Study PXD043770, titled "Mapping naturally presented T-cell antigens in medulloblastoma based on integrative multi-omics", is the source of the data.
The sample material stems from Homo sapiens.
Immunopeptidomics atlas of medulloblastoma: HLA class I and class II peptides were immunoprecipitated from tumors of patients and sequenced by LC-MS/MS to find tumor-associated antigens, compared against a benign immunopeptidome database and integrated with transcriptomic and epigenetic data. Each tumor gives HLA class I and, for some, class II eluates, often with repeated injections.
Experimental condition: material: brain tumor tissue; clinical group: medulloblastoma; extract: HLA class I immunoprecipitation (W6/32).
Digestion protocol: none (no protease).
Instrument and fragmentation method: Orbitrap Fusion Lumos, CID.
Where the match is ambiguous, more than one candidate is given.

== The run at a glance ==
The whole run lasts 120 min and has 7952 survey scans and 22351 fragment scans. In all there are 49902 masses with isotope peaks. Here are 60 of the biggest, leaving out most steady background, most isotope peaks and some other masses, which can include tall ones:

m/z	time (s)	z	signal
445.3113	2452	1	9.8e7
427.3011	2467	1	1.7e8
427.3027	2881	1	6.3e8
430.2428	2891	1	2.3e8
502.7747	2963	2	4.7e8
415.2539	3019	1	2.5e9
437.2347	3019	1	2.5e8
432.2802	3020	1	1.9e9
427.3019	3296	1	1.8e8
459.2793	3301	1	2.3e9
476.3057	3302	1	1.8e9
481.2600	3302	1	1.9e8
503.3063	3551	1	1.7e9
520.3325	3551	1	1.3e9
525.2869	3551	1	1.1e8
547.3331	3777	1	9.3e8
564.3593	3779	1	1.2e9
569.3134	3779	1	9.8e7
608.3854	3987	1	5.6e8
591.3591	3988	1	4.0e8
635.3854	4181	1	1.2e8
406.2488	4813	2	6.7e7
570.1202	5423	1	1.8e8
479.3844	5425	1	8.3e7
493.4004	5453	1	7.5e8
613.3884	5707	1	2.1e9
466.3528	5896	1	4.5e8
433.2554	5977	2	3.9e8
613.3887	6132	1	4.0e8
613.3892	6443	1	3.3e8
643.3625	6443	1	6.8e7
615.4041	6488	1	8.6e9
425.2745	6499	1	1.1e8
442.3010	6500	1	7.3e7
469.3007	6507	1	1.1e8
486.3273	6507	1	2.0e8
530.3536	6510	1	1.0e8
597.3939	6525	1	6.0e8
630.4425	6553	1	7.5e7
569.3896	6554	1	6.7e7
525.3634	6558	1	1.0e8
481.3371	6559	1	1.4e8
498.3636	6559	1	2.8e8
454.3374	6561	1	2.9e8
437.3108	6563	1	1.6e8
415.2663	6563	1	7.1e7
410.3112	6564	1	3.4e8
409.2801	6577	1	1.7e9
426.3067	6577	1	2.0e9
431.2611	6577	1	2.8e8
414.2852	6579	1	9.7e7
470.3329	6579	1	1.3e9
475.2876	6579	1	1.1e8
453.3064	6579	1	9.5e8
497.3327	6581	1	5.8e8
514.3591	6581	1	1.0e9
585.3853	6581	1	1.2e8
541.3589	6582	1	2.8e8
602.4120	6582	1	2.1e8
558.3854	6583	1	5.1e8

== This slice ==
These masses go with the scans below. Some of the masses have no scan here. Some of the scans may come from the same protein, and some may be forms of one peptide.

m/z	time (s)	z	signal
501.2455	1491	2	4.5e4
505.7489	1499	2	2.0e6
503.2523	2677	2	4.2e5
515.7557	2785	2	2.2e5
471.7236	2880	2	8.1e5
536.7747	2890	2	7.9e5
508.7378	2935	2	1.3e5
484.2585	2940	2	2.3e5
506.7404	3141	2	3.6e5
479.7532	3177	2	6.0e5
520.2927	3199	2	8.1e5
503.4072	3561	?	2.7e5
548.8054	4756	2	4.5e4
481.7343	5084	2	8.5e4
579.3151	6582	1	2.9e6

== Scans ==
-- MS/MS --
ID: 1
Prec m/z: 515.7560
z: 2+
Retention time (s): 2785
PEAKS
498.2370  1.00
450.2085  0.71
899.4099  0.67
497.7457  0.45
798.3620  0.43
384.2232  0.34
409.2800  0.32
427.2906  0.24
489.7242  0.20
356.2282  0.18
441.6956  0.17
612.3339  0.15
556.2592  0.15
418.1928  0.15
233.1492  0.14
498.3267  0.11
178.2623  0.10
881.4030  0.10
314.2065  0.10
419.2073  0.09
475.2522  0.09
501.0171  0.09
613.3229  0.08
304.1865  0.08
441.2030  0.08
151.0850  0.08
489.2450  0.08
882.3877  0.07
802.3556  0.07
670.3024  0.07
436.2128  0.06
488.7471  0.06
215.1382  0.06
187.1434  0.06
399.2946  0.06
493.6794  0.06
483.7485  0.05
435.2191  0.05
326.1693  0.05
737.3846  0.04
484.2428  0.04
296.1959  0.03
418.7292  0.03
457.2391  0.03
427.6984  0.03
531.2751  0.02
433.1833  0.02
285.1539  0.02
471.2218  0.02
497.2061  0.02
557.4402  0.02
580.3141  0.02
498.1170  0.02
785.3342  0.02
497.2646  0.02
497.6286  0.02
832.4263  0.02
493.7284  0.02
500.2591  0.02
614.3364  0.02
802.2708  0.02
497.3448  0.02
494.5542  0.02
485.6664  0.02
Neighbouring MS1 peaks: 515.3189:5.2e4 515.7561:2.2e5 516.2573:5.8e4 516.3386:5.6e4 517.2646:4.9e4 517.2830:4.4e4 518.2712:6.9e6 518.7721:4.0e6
Peptide matches:
1. IPDTENQTL (firm)
From: Sickle tail protein homolog (KIAA1217, Q5T5P2)
Annotation: 215.1382 is y2-H2O, 233.1492 is y2, 326.1693 is b3, 457.2391 is y4-H2O, 475.2522 is y4, 556.2592 is b5, 670.3024 is b6, 798.3620 is b7, 802.3556 is y7-H2O, 881.4030 is b8-H2O, 882.3877 is b8-NH3, 899.4099 is b8

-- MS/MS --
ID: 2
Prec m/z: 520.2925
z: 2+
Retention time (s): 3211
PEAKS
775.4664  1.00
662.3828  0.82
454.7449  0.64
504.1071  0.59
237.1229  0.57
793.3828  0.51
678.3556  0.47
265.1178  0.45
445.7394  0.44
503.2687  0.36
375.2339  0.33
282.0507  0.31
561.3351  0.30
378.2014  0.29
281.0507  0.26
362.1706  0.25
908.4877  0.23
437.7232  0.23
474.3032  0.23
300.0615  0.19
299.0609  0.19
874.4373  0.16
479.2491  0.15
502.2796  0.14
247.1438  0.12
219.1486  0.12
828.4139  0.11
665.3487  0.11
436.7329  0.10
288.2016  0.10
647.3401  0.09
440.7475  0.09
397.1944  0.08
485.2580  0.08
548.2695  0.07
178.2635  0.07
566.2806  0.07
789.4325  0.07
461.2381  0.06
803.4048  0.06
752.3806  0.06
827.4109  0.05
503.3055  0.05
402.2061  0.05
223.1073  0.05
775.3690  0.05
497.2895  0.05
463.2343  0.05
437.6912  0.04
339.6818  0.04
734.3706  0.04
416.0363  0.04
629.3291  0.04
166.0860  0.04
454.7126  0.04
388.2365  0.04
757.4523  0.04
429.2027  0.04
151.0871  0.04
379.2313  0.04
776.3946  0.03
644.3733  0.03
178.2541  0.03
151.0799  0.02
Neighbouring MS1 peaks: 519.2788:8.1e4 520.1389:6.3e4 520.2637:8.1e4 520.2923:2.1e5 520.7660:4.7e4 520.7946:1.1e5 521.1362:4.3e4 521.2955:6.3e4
Peptide matches:
1. TYITSVSRL (firm)
From: Oxidative stress-induced growth inhibitor 2 (OSGIN2, Q9Y236)
Annotation: 237.1229 is a2, 265.1178 is b2, 288.2016 is y2, 375.2339 is y3, 378.2014 is b3, 379.2313 is y7-H2O^2, 388.2365 is y7^2, 445.7394 is b8-H2O^2, 454.7449 is b8^2, 461.2381 is b4-H2O, 474.3032 is y4, 479.2491 is b4, 548.2695 is b5-H2O, 561.3351 is y5, 566.2806 is b5, 644.3733 is y6-H2O, 647.3401 is b6-H2O, 662.3828 is y6, 665.3487 is b6, 734.3706 is b7-H2O, 752.3806 is b7, 757.4523 is y7-H2O, 775.4664 is y7, 908.4877 is b8

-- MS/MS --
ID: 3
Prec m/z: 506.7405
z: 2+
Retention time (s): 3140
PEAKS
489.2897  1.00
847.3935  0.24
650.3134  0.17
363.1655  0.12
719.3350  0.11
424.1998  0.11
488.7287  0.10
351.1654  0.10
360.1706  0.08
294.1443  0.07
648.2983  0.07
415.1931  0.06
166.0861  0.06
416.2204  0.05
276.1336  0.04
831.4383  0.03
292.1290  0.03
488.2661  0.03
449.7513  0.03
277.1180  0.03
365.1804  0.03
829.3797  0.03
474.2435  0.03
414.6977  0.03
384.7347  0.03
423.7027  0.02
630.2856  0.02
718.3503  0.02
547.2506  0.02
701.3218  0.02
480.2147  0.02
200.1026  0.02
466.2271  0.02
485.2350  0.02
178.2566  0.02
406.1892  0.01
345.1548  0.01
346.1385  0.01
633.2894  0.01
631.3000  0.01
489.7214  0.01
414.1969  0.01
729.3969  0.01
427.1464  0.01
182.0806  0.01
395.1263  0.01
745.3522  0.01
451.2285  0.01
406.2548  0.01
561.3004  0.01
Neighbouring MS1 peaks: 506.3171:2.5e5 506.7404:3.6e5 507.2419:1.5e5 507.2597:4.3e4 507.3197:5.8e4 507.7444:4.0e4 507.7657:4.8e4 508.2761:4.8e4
Peptide matches:
1. QYAPSTAQF (firm)
From: Zinc finger MIZ domain-containing protein 2 (ZMIZ2, Q8NF64)
Annotation: 166.0861 is y1, 276.1336 is y2-H2O, 277.1180 is y2-NH3, 292.1290 is b2, 294.1443 is y2, 345.1548 is b3-H2O, 346.1385 is b3-NH3, 363.1655 is b3, 365.1804 is y3, 466.2271 is y4, 485.2350 is PSTAQ internal, 547.2506 is b5, 630.2856 is b6-H2O, 633.2894 is y6-NH3, 648.2983 is b6, 650.3134 is y6, 701.3218 is b7-H2O, 719.3350 is b7, 829.3797 is b8-H2O, 847.3935 is b8

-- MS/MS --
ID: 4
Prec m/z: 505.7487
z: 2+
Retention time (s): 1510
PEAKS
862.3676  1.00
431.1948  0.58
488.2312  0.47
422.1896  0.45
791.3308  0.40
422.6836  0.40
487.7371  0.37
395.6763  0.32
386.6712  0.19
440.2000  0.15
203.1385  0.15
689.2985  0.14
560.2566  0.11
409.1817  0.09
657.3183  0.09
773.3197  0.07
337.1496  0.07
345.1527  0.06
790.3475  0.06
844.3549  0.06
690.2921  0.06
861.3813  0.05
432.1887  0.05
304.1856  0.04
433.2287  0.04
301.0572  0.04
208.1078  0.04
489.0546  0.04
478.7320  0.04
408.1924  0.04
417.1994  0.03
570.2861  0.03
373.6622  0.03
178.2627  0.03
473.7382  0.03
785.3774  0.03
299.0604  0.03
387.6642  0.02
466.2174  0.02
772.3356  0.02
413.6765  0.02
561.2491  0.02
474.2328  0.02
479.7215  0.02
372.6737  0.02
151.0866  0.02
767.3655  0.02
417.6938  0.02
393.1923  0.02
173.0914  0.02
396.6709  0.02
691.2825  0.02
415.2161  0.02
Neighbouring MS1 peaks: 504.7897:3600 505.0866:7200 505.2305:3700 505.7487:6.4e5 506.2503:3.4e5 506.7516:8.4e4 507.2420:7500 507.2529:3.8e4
Peptide matches:
1. QPQSHETAL (firm)
From: Poly [ADP-ribose] polymerase tankyrase-1 (TNKS, O95271)
Annotation: 173.0914 is TA internal, 203.1385 is y2, 208.1078 is b2-H2O, 304.1856 is y3, 337.1496 is b3-NH3, 345.1527 is b6-H2O^2, 393.1923 is y7^2, 395.6763 is b7-H2O^2, 415.2161 is y4-H2O, 431.1948 is b8-H2O^2, 433.2287 is y4, 440.2000 is b8^2, 560.2566 is b5-H2O, 570.2861 is y5, 657.3183 is y6, 689.2985 is b6-H2O, 767.3655 is y7-H2O, 785.3774 is y7, 790.3475 is b7-H2O, 791.3308 is b7-NH3, 861.3813 is b8-H2O, 862.3676 is b8-NH3

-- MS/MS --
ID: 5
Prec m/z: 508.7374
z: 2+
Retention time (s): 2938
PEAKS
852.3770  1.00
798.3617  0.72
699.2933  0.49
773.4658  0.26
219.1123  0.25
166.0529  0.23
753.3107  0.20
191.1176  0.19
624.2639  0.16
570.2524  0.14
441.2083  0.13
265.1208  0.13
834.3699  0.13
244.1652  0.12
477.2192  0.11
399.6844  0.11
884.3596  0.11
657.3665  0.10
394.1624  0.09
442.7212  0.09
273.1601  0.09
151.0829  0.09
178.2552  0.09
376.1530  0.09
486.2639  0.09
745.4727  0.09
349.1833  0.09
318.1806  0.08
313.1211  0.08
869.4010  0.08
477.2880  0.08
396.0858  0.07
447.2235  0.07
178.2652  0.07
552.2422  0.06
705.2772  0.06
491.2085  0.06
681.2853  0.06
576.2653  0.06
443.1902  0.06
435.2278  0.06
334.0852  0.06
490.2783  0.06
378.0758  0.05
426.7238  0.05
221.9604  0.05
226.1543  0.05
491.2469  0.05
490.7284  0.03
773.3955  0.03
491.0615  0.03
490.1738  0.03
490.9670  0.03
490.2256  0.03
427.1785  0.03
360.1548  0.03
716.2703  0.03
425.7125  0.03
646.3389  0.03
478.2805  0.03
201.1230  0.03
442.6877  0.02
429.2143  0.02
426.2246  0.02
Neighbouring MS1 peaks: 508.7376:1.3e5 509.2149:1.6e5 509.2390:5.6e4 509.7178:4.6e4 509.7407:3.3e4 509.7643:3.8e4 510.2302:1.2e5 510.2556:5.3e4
Peptide matches:
1. FAVEEGDHL (firm)
From: Probable ATP-dependent RNA helicase DHX35 (DHX35, Q9H5Z1)
Annotation: 191.1176 is a2, 219.1123 is b2, 318.1806 is b3, 399.6844 is y7^2, 429.2143 is b4-H2O, 441.2083 is y4, 443.1902 is b8^2, 447.2235 is b4, 552.2422 is y5-H2O, 570.2524 is y5, 576.2653 is b5, 681.2853 is y6-H2O, 699.2933 is y6, 798.3617 is y7, 869.4010 is y8

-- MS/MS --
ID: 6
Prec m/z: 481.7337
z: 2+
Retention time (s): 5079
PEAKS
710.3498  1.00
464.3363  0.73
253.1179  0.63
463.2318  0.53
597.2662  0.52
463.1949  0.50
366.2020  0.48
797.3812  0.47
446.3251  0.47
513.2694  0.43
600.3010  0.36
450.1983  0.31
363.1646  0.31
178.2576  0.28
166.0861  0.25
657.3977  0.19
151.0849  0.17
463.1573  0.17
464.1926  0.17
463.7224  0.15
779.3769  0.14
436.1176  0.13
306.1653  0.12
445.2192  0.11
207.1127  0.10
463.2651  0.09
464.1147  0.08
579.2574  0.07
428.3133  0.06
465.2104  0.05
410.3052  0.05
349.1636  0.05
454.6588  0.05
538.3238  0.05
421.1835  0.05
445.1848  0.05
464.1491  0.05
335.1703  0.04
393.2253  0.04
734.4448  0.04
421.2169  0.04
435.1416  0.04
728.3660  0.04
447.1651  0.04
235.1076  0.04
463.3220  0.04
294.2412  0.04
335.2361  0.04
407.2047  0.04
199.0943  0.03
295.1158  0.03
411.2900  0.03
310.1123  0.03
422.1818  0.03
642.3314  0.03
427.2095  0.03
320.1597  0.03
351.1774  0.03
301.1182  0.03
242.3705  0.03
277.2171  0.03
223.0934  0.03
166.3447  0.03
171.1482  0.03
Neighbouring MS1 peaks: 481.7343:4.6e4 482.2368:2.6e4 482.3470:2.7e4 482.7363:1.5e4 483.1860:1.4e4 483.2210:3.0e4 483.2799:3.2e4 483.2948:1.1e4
Peptide matches:
1. AYGASFLSF (firm)
From: Transmembrane protein 69 (TMEM69, Q5SWH9)
Annotation: 166.0861 is y1, 207.1127 is a2, 235.1076 is b2, 253.1179 is y2, 335.1703 is a4, 363.1646 is b4, 366.2020 is y3, 450.1983 is b5, 513.2694 is y4, 579.2574 is b6-H2O, 597.2662 is b6, 600.3010 is y5, 710.3498 is b7, 728.3660 is y7, 779.3769 is b8-H2O, 797.3812 is b8

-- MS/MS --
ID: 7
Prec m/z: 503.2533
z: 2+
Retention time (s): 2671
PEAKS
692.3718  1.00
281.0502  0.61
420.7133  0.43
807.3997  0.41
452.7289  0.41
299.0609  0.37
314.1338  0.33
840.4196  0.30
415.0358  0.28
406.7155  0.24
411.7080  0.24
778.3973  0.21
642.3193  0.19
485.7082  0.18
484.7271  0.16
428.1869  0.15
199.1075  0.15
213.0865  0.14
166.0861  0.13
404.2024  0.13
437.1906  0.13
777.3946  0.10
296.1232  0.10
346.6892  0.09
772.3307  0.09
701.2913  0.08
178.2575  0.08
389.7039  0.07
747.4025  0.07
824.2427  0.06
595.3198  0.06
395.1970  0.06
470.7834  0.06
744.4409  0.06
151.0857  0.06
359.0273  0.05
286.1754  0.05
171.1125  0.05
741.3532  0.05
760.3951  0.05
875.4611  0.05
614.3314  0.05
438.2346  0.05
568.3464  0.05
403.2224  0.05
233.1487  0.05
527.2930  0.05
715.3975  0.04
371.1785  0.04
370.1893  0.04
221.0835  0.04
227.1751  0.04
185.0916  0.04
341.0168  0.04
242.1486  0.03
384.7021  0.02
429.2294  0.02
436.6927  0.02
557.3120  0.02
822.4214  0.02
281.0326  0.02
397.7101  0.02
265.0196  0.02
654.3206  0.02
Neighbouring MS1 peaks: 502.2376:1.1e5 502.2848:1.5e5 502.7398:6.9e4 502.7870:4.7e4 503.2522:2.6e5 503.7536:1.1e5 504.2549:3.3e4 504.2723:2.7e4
Peptide matches:
1. TPDPSRSVF (firm)
From: Secernin-2 (SCRN2, Q96FV2)
Annotation: 166.0861 is y1, 171.1125 is a2, 185.0916 is PS internal, 199.1075 is b2, 213.0865 is PD internal, 296.1232 is b3-H2O, 314.1338 is b3, 346.6892 is y6^2, 371.1785 is b7^2, 395.1970 is y7-H2O^2, 404.2024 is y7^2, 411.7080 is b8-H2O^2, 420.7133 is b8^2, 452.7289 is y8^2, 527.2930 is PSRSV internal, 595.3198 is y5, 654.3206 is b6, 692.3718 is y6, 741.3532 is b7, 807.3997 is y7, 840.4196 is b8

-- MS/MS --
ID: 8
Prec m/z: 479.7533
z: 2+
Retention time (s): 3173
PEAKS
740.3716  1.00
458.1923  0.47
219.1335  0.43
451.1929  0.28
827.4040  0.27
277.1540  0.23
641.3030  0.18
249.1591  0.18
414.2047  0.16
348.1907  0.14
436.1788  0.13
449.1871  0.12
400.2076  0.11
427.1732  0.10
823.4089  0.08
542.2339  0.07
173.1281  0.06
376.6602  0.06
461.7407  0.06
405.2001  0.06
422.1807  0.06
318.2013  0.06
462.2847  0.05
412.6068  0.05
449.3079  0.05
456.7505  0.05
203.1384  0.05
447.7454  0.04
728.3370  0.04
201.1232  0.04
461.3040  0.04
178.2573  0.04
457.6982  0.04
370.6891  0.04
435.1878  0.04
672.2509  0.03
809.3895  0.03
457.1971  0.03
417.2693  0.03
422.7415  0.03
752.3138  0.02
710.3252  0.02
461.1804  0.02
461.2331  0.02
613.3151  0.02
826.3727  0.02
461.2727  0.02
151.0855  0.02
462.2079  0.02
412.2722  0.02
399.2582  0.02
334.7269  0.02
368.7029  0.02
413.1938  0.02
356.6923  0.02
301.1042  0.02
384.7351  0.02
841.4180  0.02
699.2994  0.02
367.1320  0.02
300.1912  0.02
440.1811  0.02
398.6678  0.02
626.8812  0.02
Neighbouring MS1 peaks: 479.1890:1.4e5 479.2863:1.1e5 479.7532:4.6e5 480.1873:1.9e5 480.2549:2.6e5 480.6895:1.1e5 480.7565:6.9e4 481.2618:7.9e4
Peptide matches:
1. FGHAEVVSL (firm)
From: Poly [ADP-ribose] polymerase tankyrase-1 (TNKS, O95271)
Annotation: 201.1232 is y2-H2O, 219.1335 is y2, 300.1912 is y3-H2O, 318.2013 is y3, 368.7029 is y7-H2O^2, 370.6891 is b7^2, 399.2582 is y4-H2O, 405.2001 is b8-H2O^2, 413.1938 is b4, 414.2047 is b8^2, 417.2693 is y4, 542.2339 is b5, 641.3030 is b6, 740.3716 is b7, 809.3895 is b8-H2O, 827.4040 is b8

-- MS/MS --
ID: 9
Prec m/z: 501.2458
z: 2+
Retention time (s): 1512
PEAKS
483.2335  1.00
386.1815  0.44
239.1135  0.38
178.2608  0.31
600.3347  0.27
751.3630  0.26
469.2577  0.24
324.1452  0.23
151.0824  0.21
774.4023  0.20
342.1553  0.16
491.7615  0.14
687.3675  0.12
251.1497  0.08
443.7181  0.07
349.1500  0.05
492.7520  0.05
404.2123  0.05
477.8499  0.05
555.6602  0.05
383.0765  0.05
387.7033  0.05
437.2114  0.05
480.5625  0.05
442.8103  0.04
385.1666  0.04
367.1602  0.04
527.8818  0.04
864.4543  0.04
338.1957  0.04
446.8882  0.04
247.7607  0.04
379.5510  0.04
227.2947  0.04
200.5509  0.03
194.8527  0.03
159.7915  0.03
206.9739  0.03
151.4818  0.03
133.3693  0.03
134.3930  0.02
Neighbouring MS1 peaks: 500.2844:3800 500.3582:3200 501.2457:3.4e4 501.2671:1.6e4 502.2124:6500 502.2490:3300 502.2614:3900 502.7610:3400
Peptide matches: no peptide assigned

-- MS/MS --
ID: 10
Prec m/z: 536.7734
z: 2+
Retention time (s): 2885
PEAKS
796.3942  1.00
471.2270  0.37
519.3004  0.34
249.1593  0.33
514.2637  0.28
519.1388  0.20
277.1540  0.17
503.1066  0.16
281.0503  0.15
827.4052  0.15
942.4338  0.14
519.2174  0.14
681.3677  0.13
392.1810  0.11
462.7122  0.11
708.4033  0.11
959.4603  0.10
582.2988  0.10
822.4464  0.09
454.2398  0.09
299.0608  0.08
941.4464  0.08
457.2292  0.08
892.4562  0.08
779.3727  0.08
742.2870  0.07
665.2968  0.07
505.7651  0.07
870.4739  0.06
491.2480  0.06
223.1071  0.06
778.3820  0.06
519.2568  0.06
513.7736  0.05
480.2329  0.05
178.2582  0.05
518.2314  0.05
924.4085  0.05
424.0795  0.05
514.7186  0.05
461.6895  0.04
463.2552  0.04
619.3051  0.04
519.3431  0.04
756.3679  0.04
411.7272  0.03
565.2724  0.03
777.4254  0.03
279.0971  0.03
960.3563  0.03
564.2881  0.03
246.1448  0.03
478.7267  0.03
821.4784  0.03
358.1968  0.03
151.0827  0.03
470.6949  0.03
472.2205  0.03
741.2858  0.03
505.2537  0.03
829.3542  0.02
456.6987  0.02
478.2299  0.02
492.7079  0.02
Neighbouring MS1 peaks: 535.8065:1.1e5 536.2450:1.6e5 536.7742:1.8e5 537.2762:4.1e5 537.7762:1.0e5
Peptide matches:
1. IYDVQHANL (firm)
From: Superkiller complex protein 8 (SKIC8, Q9GZS3)
Annotation: 246.1448 is y2, 249.1593 is a2, 277.1540 is b2, 279.0971 is YD internal, 392.1810 is b3, 454.2398 is y4, 462.7122 is b8-NH3^2, 463.2552 is a4, 471.2270 is b8^2, 480.2329 is y8^2, 491.2480 is b4, 565.2724 is y5-NH3, 582.2988 is y5, 619.3051 is b5, 681.3677 is y6, 756.3679 is b6, 778.3820 is y7-H2O, 779.3727 is y7-NH3, 796.3942 is y7, 827.4052 is b7, 941.4464 is b8, 942.4338 is y8-NH3, 959.4603 is y8

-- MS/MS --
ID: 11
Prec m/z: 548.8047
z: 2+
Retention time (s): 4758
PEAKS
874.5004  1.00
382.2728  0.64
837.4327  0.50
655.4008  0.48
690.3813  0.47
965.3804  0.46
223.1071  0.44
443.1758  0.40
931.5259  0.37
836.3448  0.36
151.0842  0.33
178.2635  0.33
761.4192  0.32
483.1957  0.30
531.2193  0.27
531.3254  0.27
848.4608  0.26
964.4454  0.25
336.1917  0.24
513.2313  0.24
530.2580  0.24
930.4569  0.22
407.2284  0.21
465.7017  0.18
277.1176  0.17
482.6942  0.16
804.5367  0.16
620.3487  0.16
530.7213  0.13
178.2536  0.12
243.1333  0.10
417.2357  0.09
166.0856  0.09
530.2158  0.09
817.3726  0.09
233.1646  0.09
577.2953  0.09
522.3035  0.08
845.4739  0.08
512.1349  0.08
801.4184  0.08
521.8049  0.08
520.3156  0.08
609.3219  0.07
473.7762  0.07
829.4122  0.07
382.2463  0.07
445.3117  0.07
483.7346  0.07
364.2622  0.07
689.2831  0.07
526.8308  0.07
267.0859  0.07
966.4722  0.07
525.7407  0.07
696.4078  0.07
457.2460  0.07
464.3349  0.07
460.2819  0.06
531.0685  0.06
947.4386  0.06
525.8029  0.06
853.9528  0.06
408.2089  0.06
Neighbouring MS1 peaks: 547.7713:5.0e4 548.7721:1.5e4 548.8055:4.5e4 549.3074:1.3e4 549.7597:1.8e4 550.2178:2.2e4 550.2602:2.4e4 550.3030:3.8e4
Peptide matches:
1. KYGDLIALGF (firm)
From: Long-chain-fatty-acid--CoA ligase ACSBG1 (ACSBG1, Q96GR2)
Annotation: 166.0856 is y1, 223.1071 is y2, 336.1917 is y3, 407.2284 is y4, 520.3156 is y5, 577.2953 is b5, 690.3813 is b6, 761.4192 is b7, 874.5004 is b8, 931.5259 is b9

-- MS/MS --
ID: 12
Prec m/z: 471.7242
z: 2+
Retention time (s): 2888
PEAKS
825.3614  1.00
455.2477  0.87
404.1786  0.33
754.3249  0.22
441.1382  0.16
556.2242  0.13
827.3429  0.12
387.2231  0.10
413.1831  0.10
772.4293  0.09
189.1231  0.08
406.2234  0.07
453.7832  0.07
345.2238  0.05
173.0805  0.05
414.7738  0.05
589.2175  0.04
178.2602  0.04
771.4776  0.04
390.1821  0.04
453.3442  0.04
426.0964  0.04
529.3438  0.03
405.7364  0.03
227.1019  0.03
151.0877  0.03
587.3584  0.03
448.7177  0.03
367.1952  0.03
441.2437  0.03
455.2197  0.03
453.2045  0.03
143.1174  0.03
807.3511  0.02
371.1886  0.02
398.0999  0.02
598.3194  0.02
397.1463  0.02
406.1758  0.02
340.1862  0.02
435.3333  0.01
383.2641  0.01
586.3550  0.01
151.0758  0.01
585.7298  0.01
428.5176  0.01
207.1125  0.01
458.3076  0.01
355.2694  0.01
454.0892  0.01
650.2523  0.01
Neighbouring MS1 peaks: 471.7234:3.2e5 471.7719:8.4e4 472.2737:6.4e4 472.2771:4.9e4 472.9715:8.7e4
Peptide matches:
1. LPDDDPTAV (good)
From: Coatomer subunit gamma-2 (COPG2, Q9UBF2)
Annotation: 189.1231 is y2, 387.2231 is y4, 556.2242 is b5, 754.3249 is b7, 807.3511 is b8-H2O, 825.3614 is b8

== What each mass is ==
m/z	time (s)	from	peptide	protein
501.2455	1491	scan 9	unassigned	-
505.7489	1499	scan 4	QPQSHETAL	TNKS
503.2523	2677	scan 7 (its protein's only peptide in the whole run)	TPDPSRSVF	SCRN2 (rests on one peptide)
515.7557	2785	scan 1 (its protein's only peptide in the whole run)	IPDTENQTL	KIAA1217 (rests on one peptide)
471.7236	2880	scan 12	LPDDDPTAV	COPG2
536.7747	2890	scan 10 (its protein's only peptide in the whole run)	IYDVQHANL	SKIC8 (rests on one peptide)
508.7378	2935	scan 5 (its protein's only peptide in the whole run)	FAVEEGDHL	DHX35 (rests on one peptide)
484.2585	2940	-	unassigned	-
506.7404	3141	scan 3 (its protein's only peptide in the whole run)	QYAPSTAQF	ZMIZ2 (rests on one peptide)
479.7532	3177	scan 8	FGHAEVVSL	TNKS
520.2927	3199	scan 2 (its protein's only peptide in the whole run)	TYITSVSRL	OSGIN2 (rests on one peptide)
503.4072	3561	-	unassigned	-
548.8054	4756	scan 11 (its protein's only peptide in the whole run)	KYGDLIALGF	ACSBG1 (rests on one peptide)
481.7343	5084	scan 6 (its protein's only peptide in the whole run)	AYGASFLSF	TMEM69 (rests on one peptide)
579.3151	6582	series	probably an ethoxylated polymer, in a series 44.026 Da apart in neutral mass	-

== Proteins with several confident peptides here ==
- Scans 4 and 8: 2 peptides of Poly [ADP-ribose] polymerase tankyrase-1 (TNKS, O95271). These scans cover residues 259-267 and 518-526 of its 1327 residues.